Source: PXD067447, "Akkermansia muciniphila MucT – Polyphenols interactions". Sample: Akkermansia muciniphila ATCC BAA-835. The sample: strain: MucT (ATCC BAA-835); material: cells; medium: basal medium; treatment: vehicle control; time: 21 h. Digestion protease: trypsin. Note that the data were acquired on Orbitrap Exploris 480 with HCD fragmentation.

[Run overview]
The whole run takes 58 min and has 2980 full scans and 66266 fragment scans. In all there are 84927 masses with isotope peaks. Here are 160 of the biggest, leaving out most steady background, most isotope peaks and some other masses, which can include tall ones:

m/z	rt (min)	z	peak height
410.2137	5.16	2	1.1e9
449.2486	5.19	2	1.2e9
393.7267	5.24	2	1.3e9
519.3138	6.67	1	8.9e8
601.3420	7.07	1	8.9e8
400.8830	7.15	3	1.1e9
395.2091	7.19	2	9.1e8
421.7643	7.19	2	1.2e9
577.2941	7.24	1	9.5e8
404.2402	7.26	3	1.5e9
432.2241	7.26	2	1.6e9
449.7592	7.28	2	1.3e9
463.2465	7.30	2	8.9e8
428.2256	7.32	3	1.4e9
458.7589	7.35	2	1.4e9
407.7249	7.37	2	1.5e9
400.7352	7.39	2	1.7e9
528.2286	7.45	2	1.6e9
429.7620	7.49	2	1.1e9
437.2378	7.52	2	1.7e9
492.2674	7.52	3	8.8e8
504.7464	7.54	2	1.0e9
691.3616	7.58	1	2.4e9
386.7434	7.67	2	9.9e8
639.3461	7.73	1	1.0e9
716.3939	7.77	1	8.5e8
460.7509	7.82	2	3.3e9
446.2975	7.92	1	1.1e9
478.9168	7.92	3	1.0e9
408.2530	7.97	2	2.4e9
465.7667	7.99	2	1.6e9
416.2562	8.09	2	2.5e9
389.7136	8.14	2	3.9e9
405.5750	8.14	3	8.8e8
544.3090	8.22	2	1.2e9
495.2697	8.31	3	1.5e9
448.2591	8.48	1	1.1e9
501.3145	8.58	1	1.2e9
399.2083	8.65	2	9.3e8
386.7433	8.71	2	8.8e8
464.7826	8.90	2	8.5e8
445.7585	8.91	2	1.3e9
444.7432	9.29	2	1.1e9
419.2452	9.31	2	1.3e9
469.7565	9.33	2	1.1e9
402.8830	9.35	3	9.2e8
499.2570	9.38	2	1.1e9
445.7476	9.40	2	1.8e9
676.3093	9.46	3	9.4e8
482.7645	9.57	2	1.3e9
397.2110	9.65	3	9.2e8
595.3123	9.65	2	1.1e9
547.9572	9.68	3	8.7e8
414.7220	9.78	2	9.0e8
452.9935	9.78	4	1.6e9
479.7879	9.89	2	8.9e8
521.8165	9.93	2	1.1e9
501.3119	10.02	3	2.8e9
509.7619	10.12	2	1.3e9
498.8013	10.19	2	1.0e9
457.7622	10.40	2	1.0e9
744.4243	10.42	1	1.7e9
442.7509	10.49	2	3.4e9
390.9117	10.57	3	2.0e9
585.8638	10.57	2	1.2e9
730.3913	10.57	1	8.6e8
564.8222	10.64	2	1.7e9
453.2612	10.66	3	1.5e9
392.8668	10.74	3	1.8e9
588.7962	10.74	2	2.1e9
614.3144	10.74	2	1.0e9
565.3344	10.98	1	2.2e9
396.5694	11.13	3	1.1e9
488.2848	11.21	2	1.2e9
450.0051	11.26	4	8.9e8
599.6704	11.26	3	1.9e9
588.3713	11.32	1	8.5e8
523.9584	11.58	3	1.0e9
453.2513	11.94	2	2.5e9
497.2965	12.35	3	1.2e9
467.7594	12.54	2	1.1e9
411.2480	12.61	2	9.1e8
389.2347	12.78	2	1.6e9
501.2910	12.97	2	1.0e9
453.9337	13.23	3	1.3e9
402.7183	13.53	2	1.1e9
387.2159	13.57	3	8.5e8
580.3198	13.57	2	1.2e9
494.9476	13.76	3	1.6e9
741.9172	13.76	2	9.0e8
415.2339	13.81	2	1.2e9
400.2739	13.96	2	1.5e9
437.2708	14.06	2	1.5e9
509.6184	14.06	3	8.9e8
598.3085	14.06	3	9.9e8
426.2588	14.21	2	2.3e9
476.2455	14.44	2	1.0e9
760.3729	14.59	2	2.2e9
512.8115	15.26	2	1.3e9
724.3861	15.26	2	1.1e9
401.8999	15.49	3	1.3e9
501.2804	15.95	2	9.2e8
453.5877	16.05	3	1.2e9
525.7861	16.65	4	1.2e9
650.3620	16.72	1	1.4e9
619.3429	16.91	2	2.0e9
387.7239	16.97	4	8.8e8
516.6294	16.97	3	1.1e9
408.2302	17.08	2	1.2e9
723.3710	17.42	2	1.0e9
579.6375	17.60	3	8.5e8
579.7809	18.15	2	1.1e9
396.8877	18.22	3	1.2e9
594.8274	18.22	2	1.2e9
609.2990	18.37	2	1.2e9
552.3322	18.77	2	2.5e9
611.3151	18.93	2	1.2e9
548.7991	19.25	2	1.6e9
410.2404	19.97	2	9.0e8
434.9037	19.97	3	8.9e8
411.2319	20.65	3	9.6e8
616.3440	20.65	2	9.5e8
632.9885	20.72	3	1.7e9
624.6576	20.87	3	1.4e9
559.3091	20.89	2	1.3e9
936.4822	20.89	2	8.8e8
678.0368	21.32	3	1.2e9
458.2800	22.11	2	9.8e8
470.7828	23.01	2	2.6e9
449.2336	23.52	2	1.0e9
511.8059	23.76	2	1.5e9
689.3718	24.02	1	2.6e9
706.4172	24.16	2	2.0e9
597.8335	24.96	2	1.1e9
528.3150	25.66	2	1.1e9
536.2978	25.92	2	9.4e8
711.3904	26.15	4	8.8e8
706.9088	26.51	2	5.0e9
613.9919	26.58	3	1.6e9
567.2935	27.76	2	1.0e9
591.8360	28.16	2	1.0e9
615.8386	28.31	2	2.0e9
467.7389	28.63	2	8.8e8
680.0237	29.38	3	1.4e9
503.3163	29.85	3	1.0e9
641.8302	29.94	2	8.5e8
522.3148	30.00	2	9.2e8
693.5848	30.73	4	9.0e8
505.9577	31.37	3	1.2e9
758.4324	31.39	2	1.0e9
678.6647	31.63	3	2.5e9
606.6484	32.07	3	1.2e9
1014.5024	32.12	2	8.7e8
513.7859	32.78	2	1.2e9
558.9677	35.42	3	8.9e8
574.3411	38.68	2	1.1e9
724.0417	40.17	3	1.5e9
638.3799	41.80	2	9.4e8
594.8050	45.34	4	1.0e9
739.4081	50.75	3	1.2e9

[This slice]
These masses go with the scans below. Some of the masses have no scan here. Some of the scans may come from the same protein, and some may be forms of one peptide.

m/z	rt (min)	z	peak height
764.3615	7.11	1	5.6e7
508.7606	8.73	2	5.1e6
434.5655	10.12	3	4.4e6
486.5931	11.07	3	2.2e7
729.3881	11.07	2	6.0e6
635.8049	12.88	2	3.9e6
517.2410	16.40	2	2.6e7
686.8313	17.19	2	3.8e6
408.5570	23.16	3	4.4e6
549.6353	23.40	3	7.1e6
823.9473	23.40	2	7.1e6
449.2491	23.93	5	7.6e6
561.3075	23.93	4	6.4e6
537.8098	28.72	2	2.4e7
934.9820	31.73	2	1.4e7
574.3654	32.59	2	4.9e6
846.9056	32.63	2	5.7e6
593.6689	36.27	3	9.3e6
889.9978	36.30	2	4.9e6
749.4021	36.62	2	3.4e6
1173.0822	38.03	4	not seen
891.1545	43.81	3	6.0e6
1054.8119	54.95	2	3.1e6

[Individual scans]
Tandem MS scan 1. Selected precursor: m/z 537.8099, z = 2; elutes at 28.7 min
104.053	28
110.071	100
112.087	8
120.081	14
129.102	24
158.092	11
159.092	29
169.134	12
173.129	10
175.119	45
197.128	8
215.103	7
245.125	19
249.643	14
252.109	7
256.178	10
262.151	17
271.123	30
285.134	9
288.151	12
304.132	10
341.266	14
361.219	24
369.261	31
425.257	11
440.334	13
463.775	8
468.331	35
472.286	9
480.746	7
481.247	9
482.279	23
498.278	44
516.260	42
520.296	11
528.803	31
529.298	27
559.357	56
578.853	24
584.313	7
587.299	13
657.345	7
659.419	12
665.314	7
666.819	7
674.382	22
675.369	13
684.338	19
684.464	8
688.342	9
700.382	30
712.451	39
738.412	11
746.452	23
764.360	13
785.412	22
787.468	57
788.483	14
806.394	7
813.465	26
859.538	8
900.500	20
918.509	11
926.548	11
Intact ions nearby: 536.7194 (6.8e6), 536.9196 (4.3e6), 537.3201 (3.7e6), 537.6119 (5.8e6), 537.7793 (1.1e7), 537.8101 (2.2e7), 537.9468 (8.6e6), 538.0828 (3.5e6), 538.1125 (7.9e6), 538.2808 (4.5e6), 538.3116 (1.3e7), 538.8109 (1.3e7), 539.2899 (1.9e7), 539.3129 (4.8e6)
Assignments: 175.119: y_1 +R | 262.151: y_2 +S | 559.357: y_5 +ALL | 674.382: y_6 +D | 787.468: y_7 +L | 472.286: y_8 2+ +R | 288.151: b_2 +MR | 516.260: b_4 +LD | 587.299: b_5 +A | 700.382: b_6 +L | 813.465: b_7 +L | 900.500: b_8 +S | 158.092: y_1-NH3 | 245.125: y_2-NH3 | 926.548: y_8-NH3 | 463.775: y_8-NH3 2+ | 271.123: b_2-NH3 | 528.803: precursor-H2O 2+ | 529.298: precursor-NH3 2+ | 104.053: M immonium | 112.087: R-NH3 immonium
Putative peptide: MRLDALLSR
Certainty: 0.99

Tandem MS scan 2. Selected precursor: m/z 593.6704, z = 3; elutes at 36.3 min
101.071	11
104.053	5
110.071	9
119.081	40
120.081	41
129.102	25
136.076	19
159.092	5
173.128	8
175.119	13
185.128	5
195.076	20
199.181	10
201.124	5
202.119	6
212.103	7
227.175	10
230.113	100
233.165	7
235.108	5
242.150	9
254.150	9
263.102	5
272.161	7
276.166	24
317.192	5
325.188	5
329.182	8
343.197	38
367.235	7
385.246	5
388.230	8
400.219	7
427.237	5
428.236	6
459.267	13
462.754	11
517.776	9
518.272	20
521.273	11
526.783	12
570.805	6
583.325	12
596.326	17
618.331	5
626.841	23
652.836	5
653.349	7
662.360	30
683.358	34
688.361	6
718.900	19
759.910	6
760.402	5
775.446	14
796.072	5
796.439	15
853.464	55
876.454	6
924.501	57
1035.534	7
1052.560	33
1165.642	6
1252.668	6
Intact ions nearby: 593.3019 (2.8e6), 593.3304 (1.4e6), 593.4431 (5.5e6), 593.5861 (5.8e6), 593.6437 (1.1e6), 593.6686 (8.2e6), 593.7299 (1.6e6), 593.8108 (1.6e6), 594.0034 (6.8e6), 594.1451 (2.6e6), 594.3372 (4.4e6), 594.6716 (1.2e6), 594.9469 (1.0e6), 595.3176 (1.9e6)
Assignments: 175.119: y_1 +R | 317.192: y_3 +AA | 388.230: y_4 +A | 459.267: y_5 +A | 596.326: y_6 +H | 683.358: y_7 +S | 796.439: y_8 +L | 853.464: y_9 +G | 427.237: y_9 2+ | 924.501: y_10 +A | 462.754: y_10 2+ | 1052.560: y_11 +Q | 526.783: y_11 2+ | 1165.642: y_12 +L | 583.325: y_12 2+ | 1252.668: y_13 +S | 626.841: y_13 2+ | 662.360: y_14 2+ +A | 718.900: y_15 2+ +L | 775.446: y_16 2+ +L | 230.113: b_2 +TQ | 343.197: b_3 +L | 1035.534: y_11-NH3 | 517.776: y_11-H2O 2+ | 518.272: y_11-NH3 2+ | 618.331: y_13-NH3 2+ | 653.349: y_14-H2O 2+ | 212.103: b_2-H2O | 325.188: b_3-H2O | 202.119: a_2 | 173.128: internal SL-CO | 185.128: internal LA | 199.181: internal LL-CO | 201.124: internal SL | 227.175: internal LL | 242.150: internal QL | 254.150: internal LAS-H2O | 272.161: internal LAS | 329.182: internal SLQ | 385.246: internal LLAS | 400.219: internal ASLQ | 101.071: Q immonium | 110.071: H immonium
Putative peptide: TQLLASLQAGLSHAAAAR
Certainty: 0.99

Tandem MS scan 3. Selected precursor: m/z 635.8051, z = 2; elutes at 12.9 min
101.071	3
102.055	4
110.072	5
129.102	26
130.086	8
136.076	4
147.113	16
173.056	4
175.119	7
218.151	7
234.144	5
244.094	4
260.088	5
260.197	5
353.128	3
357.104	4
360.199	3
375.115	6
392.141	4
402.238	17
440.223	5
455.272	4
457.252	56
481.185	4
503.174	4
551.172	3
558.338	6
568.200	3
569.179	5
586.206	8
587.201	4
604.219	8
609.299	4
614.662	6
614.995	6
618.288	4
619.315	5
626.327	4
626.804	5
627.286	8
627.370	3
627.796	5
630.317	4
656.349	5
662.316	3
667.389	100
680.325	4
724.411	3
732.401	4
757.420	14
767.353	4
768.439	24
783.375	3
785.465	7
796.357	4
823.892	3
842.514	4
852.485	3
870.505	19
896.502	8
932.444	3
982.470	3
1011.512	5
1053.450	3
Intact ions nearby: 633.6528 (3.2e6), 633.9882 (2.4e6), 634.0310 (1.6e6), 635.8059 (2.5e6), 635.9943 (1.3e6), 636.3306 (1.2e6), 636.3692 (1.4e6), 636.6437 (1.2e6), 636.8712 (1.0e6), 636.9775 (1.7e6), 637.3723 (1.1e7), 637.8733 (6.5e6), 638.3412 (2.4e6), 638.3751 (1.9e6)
Assignments: 175.119: y_1 +R | 360.199: y_3 +AN | 457.252: y_4 +P | 667.389: y_6 +PI | 768.439: y_7 +T | 896.502: y_8 +Q | 173.056: b_2 +DG | 260.088: b_3 +S | 375.115: b_4 +D | 503.174: b_5 +Q | 604.219: b_6 +T | 440.223: y_4-NH3 | 357.104: b_4-H2O | 586.206: b_6-H2O | 626.804: precursor-H2O 2+ | 627.286: precursor-NH3 2+ | 244.094: internal DQ | 101.071: Q immonium
Putative peptide: DGSDQTPIPANR
Certainty: 0.99

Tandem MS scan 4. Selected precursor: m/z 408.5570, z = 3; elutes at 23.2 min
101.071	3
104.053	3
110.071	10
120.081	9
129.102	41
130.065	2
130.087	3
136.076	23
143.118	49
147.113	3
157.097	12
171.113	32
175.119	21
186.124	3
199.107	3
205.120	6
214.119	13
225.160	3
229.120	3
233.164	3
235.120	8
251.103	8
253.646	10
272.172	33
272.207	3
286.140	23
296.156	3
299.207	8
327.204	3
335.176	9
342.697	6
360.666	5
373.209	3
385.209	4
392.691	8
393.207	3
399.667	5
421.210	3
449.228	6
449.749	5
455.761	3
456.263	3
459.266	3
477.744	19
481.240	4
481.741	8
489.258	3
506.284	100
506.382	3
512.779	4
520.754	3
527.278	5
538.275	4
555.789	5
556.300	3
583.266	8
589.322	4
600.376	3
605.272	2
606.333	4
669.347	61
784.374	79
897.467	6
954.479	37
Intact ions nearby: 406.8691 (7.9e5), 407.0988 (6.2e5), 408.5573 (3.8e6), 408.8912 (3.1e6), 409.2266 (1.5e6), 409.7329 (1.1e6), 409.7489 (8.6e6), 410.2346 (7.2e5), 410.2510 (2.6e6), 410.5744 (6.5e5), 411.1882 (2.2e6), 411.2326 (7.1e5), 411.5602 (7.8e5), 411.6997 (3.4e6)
Assignments: 175.119: y_1 +R | 272.172: y_2 +P | 205.120: y_3 2+ +H | 506.284: y_4 +P | 253.646: y_4 2+ | 669.347: y_5 +Y | 335.176: y_5 2+ | 784.374: y_6 +D | 392.691: y_6 2+ | 897.467: y_7 +I | 449.228: y_7 2+ | 954.479: y_8 +G | 477.744: y_8 2+ | 527.278: y_9 2+ +V | 555.789: y_10 2+ +G | 171.113: b_2 +LG | 327.204: b_4 +VG | 489.258: y_4-NH3 | 143.118: a_2 | 299.207: a_4 | 129.102: internal GV-CO | 157.097: internal GV | 214.119: internal GVG | 229.120: internal ID | 235.120: internal PH | 286.140: internal GID | 385.209: internal VGID | 110.071: H immonium | 136.076: Y immonium
Putative peptide: LGVGIDYPHPR
Certainty: 0.99

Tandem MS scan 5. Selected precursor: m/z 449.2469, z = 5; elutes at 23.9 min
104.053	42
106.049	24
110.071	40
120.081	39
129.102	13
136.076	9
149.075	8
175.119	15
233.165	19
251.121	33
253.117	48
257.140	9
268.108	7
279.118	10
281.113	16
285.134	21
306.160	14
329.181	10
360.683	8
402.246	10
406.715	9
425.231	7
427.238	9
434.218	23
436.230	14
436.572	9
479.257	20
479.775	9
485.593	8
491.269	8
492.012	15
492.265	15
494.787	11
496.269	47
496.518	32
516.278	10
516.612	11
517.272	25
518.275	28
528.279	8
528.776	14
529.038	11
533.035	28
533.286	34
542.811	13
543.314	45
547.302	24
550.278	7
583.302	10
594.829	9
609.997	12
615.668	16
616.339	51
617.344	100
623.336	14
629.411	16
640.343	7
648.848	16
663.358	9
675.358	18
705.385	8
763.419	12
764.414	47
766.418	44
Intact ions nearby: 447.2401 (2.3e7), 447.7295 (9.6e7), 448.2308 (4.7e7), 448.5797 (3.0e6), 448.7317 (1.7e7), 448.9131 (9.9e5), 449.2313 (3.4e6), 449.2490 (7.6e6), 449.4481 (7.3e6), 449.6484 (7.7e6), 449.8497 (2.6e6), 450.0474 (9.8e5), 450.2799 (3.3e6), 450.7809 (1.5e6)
Assignments: 175.119: y_1 +R | 306.160: y_2 +M | 434.218: y_3 +Q | 547.302: y_4 +L | 675.358: y_5 +Q | 406.715: y_6 2+ +H | 648.848: y_10 2+ | 705.385: y_11 2+ +I | 516.278: y_12 3+ +H | 615.668: y_15 3+ +NAL | 583.302: b_5 | 594.829: b_10 2+ | 640.343: y_10-NH3 2+ | 233.165: a_2 | 436.230: internal HNAL | 104.053: M immonium | 110.071: H immonium | 120.081: F immonium | 516.612: y_12 3+ M+1
Putative peptide: IFHNALHINKLEHQLQMR
Certainty: 0.99

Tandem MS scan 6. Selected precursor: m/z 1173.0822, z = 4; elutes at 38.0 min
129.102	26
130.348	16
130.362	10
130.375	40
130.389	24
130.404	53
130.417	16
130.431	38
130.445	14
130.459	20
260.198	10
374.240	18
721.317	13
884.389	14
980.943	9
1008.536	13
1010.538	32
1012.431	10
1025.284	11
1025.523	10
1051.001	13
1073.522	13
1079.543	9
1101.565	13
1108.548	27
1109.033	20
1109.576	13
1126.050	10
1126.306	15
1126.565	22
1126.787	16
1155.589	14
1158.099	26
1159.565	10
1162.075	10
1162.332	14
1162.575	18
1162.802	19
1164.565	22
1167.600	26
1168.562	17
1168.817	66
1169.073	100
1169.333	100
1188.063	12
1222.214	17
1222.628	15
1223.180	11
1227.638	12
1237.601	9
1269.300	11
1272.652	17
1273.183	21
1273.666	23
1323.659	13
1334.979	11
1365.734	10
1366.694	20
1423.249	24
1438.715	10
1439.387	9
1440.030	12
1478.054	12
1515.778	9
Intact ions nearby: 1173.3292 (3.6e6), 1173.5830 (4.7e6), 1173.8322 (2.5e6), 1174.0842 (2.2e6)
Assignments: nothing assigned
Putative peptide: unidentified

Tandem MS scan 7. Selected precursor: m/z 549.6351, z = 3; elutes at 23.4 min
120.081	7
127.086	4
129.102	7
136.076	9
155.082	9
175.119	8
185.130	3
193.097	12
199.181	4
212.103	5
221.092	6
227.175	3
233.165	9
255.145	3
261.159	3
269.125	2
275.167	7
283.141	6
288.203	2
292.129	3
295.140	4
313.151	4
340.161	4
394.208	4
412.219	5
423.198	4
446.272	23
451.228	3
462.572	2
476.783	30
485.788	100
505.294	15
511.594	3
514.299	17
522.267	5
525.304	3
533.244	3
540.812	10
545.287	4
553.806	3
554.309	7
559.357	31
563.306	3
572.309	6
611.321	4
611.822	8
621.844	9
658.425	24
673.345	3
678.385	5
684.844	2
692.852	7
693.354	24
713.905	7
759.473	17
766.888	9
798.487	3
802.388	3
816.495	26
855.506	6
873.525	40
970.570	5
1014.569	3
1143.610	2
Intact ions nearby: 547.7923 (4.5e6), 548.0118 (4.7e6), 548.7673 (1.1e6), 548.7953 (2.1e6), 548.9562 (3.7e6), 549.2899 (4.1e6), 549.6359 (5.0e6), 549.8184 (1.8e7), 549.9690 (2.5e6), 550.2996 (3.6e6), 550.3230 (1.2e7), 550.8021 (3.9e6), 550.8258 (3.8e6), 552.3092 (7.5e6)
Assignments: 175.119: y_1 +R | 288.203: y_2 +I | 1014.569: y_8 | 1143.610: y_9 +E | 572.309: y_9 2+ | 621.844: y_10 2+ +V | 678.385: y_11 2+ +L | 713.905: y_12 2+ +A | 221.092: b_2 +GY | 292.129: b_3 +A | 563.306: y_9-H2O 2+ | 193.097: a_2 | 136.076: Y immonium
Putative peptide: GYALVENQDKQLIR
Certainty: 0.90
Another precursor seems to contribute: AGPGGTVIGTLR [z=2] - 283.141: b_4 | 340.161: b_5 | 446.272: y_4 | 559.357: y_5 | 658.425: y_6 | 759.473: y_7 | 816.495: y_8 | 970.570: y_10

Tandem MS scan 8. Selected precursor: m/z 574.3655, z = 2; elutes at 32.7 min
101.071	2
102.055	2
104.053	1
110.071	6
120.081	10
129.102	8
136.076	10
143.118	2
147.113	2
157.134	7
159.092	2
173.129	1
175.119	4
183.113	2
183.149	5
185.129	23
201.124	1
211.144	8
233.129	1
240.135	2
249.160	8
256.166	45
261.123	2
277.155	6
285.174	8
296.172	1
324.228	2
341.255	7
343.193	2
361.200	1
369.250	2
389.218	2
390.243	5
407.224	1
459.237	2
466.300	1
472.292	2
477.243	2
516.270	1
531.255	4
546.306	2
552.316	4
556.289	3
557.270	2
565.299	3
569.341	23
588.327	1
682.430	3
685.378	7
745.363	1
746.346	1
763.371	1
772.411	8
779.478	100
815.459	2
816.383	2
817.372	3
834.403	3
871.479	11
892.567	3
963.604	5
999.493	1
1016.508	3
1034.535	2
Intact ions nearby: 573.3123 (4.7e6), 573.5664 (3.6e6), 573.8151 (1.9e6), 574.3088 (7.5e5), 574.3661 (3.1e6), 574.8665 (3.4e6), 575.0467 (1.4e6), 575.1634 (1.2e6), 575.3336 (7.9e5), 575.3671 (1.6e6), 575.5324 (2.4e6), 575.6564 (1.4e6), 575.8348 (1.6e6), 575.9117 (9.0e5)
Assignments: 175.119: y_1 +R | 472.292: y_4 +PSI | 569.341: y_5 +P | 285.174: y_5 2+ | 682.430: y_6 +L | 779.478: y_7 +P | 390.243: y_7 2+ | 892.567: y_8 +L | 963.604: y_9 +A | 185.129: b_2 +LA | 256.166: b_3 +A | 369.250: b_4 +L | 466.300: b_5 +P | 552.316: y_5-NH3 | 157.134: a_2 | 341.255: a_4 | 173.129: internal SI-CO | 183.113: internal SI-H2O | 183.149: internal LP-CO | 201.124: internal SI | 211.144: internal LP | 324.228: internal LPL
Putative peptide: LAALPLPPSIR
Certainty: 0.99

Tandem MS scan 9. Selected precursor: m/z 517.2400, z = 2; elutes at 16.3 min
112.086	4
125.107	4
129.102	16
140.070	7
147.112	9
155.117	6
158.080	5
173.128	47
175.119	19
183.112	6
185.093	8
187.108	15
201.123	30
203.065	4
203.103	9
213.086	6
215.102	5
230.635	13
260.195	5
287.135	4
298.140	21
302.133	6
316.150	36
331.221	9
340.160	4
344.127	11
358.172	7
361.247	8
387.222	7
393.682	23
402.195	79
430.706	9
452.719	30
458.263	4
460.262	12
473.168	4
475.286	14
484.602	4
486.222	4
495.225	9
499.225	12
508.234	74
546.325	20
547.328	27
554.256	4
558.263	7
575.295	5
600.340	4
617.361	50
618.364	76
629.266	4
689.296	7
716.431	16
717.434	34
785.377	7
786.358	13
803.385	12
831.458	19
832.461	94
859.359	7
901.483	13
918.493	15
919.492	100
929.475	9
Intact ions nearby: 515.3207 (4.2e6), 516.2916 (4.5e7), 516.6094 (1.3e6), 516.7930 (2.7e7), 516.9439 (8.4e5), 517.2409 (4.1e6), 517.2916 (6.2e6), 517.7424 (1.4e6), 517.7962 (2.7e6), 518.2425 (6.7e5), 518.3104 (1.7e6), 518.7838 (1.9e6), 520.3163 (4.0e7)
Assignments: nothing assigned
Putative peptide: unidentified
Part of the spectrum fits: LSDVAANTLK [z=2] - 147.112: y_1 | 201.123: b_2 | 260.195: y_2 | 316.150: b_3 | 361.247: y_3 | 475.286: y_4 | 546.325: y_5 | 617.361: y_6 | 716.431: y_7 | 831.458: y_8 | 918.493: y_9

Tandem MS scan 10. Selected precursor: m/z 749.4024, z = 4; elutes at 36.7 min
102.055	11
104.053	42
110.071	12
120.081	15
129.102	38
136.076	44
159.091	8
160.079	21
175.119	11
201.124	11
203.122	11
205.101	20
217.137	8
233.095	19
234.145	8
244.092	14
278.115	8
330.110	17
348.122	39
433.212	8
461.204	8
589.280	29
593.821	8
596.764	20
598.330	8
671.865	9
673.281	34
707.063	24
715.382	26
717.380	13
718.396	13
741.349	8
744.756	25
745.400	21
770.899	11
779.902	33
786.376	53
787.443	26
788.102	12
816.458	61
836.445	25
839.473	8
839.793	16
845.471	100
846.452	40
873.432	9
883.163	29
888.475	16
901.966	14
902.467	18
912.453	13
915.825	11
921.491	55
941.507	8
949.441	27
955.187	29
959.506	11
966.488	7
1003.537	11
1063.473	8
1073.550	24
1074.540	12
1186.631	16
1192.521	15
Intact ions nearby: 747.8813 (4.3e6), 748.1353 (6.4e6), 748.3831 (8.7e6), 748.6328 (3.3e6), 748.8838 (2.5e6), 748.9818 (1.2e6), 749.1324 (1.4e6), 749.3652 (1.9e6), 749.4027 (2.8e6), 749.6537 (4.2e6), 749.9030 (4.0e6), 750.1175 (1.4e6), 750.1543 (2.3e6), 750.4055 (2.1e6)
Assignments: 175.119: y_1 +R | 707.063: y_18 3+ | 744.756: y_19 3+ +L | 787.443: y_20 3+ +Q | 816.458: y_21 3+ +S | 845.471: y_22 3+ +S | 883.163: y_23 3+ +L | 921.491: y_24 3+ +D | 955.187: y_25 3+ +T | 233.095: b_2 +MT | 348.122: b_3 +D | 461.204: b_4 +L | 779.902: b_14 2+ | 836.445: b_15 2+ +L | 330.110: b_3-H2O | 770.899: b_14-H2O 2+ | 205.101: a_2 | 433.212: a_4 | 201.124: internal LS | 102.055: E immonium | 104.053: M immonium | 110.071: H immonium
Putative peptide: MTDLSSQLTLIQARLEAHSPEQTLRR
Certainty: 0.90
Another precursor seems to contribute: TREGNDLYNEMIESGVINLEKPEESK [z=4] - 234.145: y_2 | 589.280: y_5 | 717.380: y_6 | 786.376: b_7 | 949.441: b_8 | 959.506: y_8 | 1063.473: b_9 | 1073.550: y_9 | 1186.631: y_10 | 1192.521: b_10

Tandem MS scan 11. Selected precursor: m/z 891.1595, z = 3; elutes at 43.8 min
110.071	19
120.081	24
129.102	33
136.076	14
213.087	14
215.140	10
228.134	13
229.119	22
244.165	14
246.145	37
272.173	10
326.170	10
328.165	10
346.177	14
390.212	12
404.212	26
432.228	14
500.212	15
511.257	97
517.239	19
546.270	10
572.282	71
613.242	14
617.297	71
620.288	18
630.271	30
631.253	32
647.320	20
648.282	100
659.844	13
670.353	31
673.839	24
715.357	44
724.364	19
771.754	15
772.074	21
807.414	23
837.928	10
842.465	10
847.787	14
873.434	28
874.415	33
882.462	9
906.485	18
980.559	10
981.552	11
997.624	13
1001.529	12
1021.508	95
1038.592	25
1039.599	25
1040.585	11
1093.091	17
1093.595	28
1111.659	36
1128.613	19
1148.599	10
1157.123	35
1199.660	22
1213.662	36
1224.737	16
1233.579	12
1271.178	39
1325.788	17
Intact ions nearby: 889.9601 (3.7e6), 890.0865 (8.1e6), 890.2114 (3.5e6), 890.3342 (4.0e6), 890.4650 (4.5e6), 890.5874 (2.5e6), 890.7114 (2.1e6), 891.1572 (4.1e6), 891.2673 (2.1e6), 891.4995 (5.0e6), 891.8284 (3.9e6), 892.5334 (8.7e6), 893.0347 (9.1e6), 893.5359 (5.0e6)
Assignments: 246.145: y_2 +NL | 997.624: y_10 | 1111.659: y_11 +N | 1224.737: y_12 +L | 1325.788: y_13 +T | 670.353: b_6 | 807.414: b_7 +H | 404.212: b_7 2+ | 906.485: b_8 +V | 1021.508: b_9 +D | 511.257: b_9 2+ | 1233.579: b_11 +PD | 617.297: b_11 2+ | 673.839: b_12 2+ +I | 724.364: b_13 2+ +T | 837.928: b_15 2+ +LN | 1093.091: b_20 2+ | 1128.613: b_21 2+ +A | 1157.123: b_22 2+ +G | 1213.662: b_23 2+ +L | 228.134: y_2-H2O | 229.119: y_2-NH3 | 715.357: b_13-H2O 2+ | 1148.599: b_22-NH3 2+ | 129.102: a_2 | 213.087: internal DP | 215.140: internal IT | 326.170: internal PDI | 110.071: H immonium | 1093.595: b_20 2+ M+1
Putative peptide: GVERIDHVDPDITLNGLRIAAGLNL
Certainty: 0.99

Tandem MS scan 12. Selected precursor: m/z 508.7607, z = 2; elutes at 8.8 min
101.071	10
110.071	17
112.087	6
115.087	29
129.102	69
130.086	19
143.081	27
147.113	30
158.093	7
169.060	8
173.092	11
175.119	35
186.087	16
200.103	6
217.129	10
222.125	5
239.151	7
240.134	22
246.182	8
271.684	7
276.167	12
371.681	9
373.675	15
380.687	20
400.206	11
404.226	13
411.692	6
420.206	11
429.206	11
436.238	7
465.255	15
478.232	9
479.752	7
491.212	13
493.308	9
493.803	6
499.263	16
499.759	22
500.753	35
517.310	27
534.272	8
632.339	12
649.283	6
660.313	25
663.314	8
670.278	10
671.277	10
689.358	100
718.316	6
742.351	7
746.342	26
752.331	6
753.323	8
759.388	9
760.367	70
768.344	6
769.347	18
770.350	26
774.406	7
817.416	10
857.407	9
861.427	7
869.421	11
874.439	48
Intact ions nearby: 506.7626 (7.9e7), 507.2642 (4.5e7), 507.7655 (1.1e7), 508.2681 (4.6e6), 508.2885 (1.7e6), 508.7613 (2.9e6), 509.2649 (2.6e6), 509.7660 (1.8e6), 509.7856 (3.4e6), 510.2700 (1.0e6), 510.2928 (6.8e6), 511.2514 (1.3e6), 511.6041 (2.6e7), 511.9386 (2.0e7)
Assignments: 175.119: y_1 +R | 276.167: y_2 +T | 404.226: y_3 +Q | 517.310: y_4 +L | 632.339: y_5 +D | 689.358: y_6 +G | 817.416: y_7 +Q | 874.439: y_8 +G | 143.081: b_2 +AA | 200.103: b_3 +G | 158.093: y_1-NH3 | 400.206: y_7-H2O 2+ | 857.407: y_8-NH3 | 429.206: y_8-NH3 2+ | 115.087: a_2 | 499.759: precursor-H2O 2+ | 101.071: Q immonium | 112.087: R-NH3 immonium
Putative peptide: AAGQGDLQTR
Certainty: 0.99

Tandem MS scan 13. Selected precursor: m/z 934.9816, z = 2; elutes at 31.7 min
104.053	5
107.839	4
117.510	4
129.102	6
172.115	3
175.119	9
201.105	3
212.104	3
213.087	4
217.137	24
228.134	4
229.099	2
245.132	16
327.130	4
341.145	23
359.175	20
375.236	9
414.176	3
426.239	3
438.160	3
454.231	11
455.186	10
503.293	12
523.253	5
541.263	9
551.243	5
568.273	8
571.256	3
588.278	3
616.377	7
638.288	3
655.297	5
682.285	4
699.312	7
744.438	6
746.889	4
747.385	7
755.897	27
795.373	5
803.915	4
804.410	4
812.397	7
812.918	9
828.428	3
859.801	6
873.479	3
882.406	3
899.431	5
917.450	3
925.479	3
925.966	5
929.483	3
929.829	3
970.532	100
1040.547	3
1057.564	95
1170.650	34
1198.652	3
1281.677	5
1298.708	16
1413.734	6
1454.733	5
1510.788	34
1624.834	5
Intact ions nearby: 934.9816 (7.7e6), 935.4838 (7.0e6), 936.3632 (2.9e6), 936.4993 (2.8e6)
Assignments: 175.119: y_1 +R | 375.236: y_3 +SI | 503.293: y_4 +Q | 616.377: y_5 +I | 744.438: y_6 +Q | 873.479: y_7 +E | 970.532: y_8 +P | 1057.564: y_9 +S | 1170.650: y_10 +L | 1298.708: y_11 +Q | 1413.734: y_12 +D | 1510.788: y_13 +P | 755.897: y_13 2+ | 1624.834: y_14 +N | 812.918: y_14 2+ | 245.132: b_2 +MI | 359.175: b_3 +N | 571.256: b_5 +PD | 699.312: b_6 +Q | 812.397: b_7 +L | 899.431: b_8 +S | 1281.677: y_11-NH3 | 746.889: y_13-H2O 2+ | 747.385: y_13-NH3 2+ | 803.915: y_14-H2O 2+ | 804.410: y_14-NH3 2+ | 682.285: b_6-NH3 | 795.373: b_7-NH3 | 882.406: b_8-NH3 | 217.137: a_2 | 212.104: internal NP | 213.087: internal PD | 228.134: internal IN | 327.130: internal NPD | 341.145: internal PDQ | 454.231: internal PDQL | 455.186: internal NPDQ | 541.263: internal PDQLS | 104.053: M immonium
Putative peptide: MINPDQLSPEQIQSIR
Certainty: 0.99

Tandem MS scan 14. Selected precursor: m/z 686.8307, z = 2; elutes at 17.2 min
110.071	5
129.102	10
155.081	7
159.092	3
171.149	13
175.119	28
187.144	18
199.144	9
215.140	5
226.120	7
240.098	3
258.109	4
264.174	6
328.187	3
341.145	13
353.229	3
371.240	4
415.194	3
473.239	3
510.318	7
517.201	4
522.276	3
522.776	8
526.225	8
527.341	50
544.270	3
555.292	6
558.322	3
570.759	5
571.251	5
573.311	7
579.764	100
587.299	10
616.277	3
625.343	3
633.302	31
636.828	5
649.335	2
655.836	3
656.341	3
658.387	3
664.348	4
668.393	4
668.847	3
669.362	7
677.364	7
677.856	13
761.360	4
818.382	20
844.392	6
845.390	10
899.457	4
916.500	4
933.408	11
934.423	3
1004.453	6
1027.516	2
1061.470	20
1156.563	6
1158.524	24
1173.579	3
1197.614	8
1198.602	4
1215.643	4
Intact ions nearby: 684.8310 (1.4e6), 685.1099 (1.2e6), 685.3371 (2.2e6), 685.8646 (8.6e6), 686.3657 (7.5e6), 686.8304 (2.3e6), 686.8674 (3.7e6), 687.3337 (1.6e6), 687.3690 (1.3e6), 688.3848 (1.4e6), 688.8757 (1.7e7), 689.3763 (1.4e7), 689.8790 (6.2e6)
Assignments: 175.119: y_1 +R | 633.302: y_5 | 761.360: y_6 +Q | 818.382: y_7 +G | 933.408: y_8 +D | 1004.453: y_9 +A | 1061.470: y_10 +G | 1158.524: y_11 +P | 579.764: y_11 2+ | 215.140: b_2 +TL | 616.277: y_5-NH3 | 570.759: y_11-H2O 2+ | 571.251: y_11-NH3 2+ | 187.144: a_2 | 155.081: internal PG | 226.120: internal QP | 341.145: internal PGAD | 526.225: internal PGADGQ
Putative peptide: TLPGADGQPETMR
Certainty: 0.99

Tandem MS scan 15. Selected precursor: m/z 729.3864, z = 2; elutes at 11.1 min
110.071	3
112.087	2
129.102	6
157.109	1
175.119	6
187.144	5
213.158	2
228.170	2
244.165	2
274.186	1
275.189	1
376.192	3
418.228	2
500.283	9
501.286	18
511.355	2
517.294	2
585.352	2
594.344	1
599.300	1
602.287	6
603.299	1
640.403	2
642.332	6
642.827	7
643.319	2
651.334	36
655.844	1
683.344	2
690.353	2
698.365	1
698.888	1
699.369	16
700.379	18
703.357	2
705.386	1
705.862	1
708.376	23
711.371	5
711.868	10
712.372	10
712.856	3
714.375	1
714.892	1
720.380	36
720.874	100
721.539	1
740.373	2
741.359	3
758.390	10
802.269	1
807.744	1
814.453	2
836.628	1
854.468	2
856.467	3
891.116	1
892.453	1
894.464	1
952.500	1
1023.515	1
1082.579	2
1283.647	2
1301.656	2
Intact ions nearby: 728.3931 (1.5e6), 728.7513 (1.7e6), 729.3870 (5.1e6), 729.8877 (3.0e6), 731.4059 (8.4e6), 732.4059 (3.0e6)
Assignments: 175.119: y_1 +R | 376.192: y_3 +SN | 602.287: y_5 +PE | 758.390: y_6 +R | 585.352: b_5 | 700.379: b_6 +D | 1082.579: b_9 +RPE | 1283.647: b_11 +SN | 642.332: b_11 2+ | 157.109: y_1-H2O | 740.373: y_6-H2O | 741.359: y_6-NH3 | 683.344: b_6-NH3 | 720.380: precursor-H2O 2+ | 720.874: precursor-NH3 2+ | 112.087: R-NH3 immonium
Putative peptide: IMALRDRPESNR
Certainty: 0.90

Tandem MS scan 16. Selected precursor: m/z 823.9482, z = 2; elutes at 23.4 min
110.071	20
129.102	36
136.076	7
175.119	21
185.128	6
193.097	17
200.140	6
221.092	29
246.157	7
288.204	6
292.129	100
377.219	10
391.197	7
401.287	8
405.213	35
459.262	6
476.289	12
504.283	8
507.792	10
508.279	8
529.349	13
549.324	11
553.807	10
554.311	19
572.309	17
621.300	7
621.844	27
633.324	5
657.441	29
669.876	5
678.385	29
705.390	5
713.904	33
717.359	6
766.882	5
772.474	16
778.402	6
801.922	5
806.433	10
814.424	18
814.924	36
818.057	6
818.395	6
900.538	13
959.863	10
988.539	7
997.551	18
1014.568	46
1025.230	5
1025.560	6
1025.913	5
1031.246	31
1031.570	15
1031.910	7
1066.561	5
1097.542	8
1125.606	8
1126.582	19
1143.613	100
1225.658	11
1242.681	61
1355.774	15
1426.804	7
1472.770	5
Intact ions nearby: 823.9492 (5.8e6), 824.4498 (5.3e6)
The same neutral mass as scan 7, in a different charge state and at about the same time. Recurring here: that scan's y_1, y_2, y_8, y_9, y_9 2+, y_10 2+, y_11 2+ and y_12 2+.
Assignments: 175.119: y_1 +R | 288.204: y_2 +I | 401.287: y_3 +L | 529.349: y_4 +Q | 657.441: y_5 +K | 772.474: y_6 +D | 1014.568: y_8 +NQ | 507.792: y_8 2+ | 1143.613: y_9 +E | 572.309: y_9 2+ | 1242.681: y_10 +V | 621.844: y_10 2+ | 1355.774: y_11 +L | 678.385: y_11 2+ | 1426.804: y_12 +A | 713.904: y_12 2+ | 221.092: b_2 +GY | 292.129: b_3 +A | 405.213: b_4 +L | 504.283: b_5 +V | 633.324: b_6 +E | 1472.770: b_13 | 997.551: y_8-NH3 | 1125.606: y_9-H2O | 1126.582: y_9-NH3 | 1225.658: y_10-NH3 | 669.876: y_11-NH3 2+ | 705.390: y_12-NH3 2+ | 193.097: a_2 | 377.219: a_4 | 476.289: a_5 | 185.128: internal AL | 136.076: Y immonium
Putative peptide: GYALVENQDKQLIR
Certainty: 0.99

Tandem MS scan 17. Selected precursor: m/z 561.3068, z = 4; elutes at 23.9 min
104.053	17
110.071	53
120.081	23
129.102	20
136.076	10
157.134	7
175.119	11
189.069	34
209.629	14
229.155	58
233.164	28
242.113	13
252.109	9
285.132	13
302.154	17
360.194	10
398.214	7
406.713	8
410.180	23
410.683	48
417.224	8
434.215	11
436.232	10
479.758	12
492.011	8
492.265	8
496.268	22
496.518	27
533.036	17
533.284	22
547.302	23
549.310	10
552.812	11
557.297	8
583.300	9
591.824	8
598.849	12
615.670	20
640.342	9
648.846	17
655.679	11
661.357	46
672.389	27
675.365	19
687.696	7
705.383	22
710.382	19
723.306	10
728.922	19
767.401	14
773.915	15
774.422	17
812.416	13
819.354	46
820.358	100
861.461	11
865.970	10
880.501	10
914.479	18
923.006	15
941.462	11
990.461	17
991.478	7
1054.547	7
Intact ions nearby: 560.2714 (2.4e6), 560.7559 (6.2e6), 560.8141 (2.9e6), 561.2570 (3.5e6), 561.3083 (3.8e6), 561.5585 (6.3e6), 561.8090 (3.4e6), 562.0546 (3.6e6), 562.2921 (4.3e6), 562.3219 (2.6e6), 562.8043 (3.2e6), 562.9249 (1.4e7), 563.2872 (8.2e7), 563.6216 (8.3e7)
The same neutral mass as scan 5, in a different charge state and at about the same time. Recurring here: scan 5's y_1, y_3, y_4, y_5, y_6 2+, y_10 2+, y_11 2+ and y_15 3+.
Assignments: 175.119: y_1 +R | 434.215: y_3 +QM | 547.302: y_4 +L | 675.365: y_5 +Q | 812.416: y_6 +H | 406.713: y_6 2+ | 941.462: y_7 +E | 1054.547: y_8 +L | 591.824: y_9 2+ +K | 648.846: y_10 2+ +N | 705.383: y_11 2+ +I | 773.915: y_12 2+ +H | 865.970: y_14 2+ +AL | 923.006: y_15 2+ +N | 615.670: y_15 3+ | 661.357: y_16 3+ +H | 496.268: y_16 4+ | 710.382: y_17 3+ +F | 533.036: y_17 4+ | 398.214: b_3 +IFH | 583.300: b_5 +NA | 417.224: b_7 2+ +LH | 640.342: y_10-NH3 2+ | 914.479: y_15-NH3 2+ | 233.164: a_2 | 436.232: internal HNAL | 104.053: M immonium | 110.071: H immonium | 120.081: F immonium | 496.518: y_16 4+ M+1 | 533.284: y_17 4+ M+1 | 774.422: y_12 2+ M+1
Putative peptide: IFHNALHINKLEHQLQMR
Certainty: 0.99

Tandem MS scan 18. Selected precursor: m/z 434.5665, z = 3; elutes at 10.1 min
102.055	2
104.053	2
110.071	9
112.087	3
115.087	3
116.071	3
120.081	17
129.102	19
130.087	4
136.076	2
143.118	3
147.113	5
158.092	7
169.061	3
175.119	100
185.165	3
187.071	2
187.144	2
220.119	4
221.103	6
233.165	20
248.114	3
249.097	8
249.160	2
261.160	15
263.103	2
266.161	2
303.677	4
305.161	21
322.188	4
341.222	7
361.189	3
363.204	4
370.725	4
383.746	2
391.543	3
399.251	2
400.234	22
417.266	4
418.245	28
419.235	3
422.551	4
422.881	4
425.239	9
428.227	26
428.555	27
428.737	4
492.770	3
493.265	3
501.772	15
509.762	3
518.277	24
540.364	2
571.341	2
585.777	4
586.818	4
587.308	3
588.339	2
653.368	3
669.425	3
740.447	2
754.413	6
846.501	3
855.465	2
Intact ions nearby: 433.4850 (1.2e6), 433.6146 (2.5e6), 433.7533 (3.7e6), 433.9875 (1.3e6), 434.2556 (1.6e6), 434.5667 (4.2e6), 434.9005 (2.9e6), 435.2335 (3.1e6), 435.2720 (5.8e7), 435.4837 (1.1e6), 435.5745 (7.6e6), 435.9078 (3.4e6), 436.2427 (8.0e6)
Assignments: 147.113: y_1 +K | 540.364: y_4 +HKK | 740.447: y_6 +AE | 370.725: y_6 2+ | 855.465: y_7 +D | 501.772: y_8 2+ +F | 586.818: y_10 2+ +GL | 187.071: b_2 +EG | 129.102: y_1-H2O | 130.087: y_1-NH3 | 419.235: y_7-H2O 2+ | 492.770: y_8-H2O 2+ | 493.265: y_8-NH3 2+ | 169.061: b_2-H2O | 102.055: a_1 | 428.555: precursor-H2O 3+ | 110.071: H immonium | 120.081: F immonium
Putative peptide: EGLFDAEHKKK
Certainty: 0.99

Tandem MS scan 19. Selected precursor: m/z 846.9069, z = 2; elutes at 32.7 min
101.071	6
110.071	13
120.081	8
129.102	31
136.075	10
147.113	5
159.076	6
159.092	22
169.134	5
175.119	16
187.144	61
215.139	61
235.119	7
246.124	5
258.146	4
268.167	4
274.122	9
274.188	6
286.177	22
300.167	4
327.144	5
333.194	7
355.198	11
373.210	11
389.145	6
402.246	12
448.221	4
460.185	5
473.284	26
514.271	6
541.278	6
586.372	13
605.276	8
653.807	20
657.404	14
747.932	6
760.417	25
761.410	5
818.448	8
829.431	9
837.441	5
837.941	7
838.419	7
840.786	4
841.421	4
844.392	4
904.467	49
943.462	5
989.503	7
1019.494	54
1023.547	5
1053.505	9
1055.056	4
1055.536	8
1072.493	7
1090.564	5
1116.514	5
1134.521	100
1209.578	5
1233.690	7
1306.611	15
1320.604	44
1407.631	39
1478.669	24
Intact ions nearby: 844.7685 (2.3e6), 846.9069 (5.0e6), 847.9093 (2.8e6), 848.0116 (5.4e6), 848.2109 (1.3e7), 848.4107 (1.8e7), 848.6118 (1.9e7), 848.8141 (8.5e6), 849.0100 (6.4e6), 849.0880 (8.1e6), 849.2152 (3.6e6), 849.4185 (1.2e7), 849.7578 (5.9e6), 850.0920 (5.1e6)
Assignments: 175.119: y_1 +R | 274.188: y_2 +V | 402.246: y_3 +Q | 473.284: y_4 +A | 586.372: y_5 +L | 657.404: y_6 +A | 760.417: y_7 +C | 904.467: y_9 +GS | 1019.494: y_10 +D | 1134.521: y_11 +D | 1320.604: y_12 +W | 1407.631: y_13 +S | 1478.669: y_14 +A | 215.139: b_2 +TL | 286.177: b_3 +A | 373.210: b_4 +S | 829.431: y_8-H2O | 1116.514: y_11-H2O | 268.167: b_3-H2O | 355.198: b_4-H2O | 541.278: b_5-H2O | 187.144: a_2 | 159.076: internal AS | 389.145: internal SWD | 460.185: internal ASWD | 101.071: Q immonium | 159.092: W immonium
Putative peptide: TLASWDDGSCALAQVR
Certainty: 0.99

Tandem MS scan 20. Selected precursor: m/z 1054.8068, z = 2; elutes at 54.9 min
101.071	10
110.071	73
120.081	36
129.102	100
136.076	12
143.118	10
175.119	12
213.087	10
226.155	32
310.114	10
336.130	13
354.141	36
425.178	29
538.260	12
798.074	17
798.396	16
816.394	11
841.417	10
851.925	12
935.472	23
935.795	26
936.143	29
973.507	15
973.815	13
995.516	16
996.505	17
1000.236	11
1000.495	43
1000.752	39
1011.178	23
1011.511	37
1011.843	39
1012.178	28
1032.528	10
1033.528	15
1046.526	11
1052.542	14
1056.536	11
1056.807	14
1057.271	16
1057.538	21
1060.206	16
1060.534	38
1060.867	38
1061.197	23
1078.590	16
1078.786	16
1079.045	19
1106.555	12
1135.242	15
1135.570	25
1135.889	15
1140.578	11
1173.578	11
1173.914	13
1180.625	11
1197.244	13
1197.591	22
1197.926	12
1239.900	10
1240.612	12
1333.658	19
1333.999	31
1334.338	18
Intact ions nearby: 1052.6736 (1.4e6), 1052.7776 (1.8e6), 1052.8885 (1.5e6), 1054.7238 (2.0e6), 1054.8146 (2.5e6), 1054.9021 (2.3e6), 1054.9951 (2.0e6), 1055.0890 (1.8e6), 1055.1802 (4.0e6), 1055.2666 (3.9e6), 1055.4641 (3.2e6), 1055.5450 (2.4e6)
Assignments: nothing assigned
Putative peptide: unidentified

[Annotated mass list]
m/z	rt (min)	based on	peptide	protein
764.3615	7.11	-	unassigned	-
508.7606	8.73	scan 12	AAGQGDLQTR	xseA
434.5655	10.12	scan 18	EGLFDAEHKKK	xseA
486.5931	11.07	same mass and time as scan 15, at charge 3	IMALRDRPESNR	Conserved hypothetical membrane protein (B2ULT5)
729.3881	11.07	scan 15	IMALRDRPESNR	Conserved hypothetical membrane protein (B2ULT5)
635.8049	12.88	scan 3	DGSDQTPIPANR	Conserved hypothetical membrane protein (B2ULT5)
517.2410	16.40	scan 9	unassigned	-
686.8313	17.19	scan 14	TLPGADGQPETMR	menD
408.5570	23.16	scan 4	LGVGIDYPHPR	coaX
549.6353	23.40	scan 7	GYALVENQDKQLIR	xseA
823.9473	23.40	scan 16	GYALVENQDKQLIR	xseA
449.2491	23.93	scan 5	IFHNALHINKLEHQLQMR	xseA
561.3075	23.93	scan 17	IFHNALHINKLEHQLQMR	xseA
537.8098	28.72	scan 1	MRLDALLSR	Pseudouridine synthase (B2UKZ1)
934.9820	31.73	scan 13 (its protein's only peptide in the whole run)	MINPDQLSPEQIQSIR	Uncharacterized protein (B2UR68) (rests on one peptide)
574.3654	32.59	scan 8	LAALPLPPSIR	Conserved hypothetical membrane protein (B2ULT5)
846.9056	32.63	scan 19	TLASWDDGSCALAQVR	Conserved hypothetical membrane protein (B2ULT5)
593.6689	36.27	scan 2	TQLLASLQAGLSHAAAAR	xseA
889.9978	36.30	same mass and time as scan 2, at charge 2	TQLLASLQAGLSHAAAAR	xseA
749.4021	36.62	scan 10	MTDLSSQLTLIQARLEAHSPEQTLRR	xseA
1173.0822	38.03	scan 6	unassigned	-
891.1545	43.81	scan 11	GVERIDHVDPDITLNGLRIAAGLNL	coaX
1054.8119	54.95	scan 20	unassigned	-

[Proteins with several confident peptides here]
- Scans 2, 5, 7, 10, 12, 16, 17 and 18: 6 peptides of Exodeoxyribonuclease 7 large subunit (xseA, B2UMI1). These scans cover residues 108-117, 128-138, 342-359 and 369-426 of its 454 residues.
- Scans 3, 8, 15 and 19: 4 peptides of Conserved hypothetical membrane protein (Amuc_0135, B2ULT5). These scans cover residues 212-234, 450-461 and 476-491 of its 660 residues.
- Scans 4 and 11: 2 peptides of Type III pantothenate kinase (coaX, B2UQS1). These scans cover residues 82-92 and 218-242 of its 242 residues.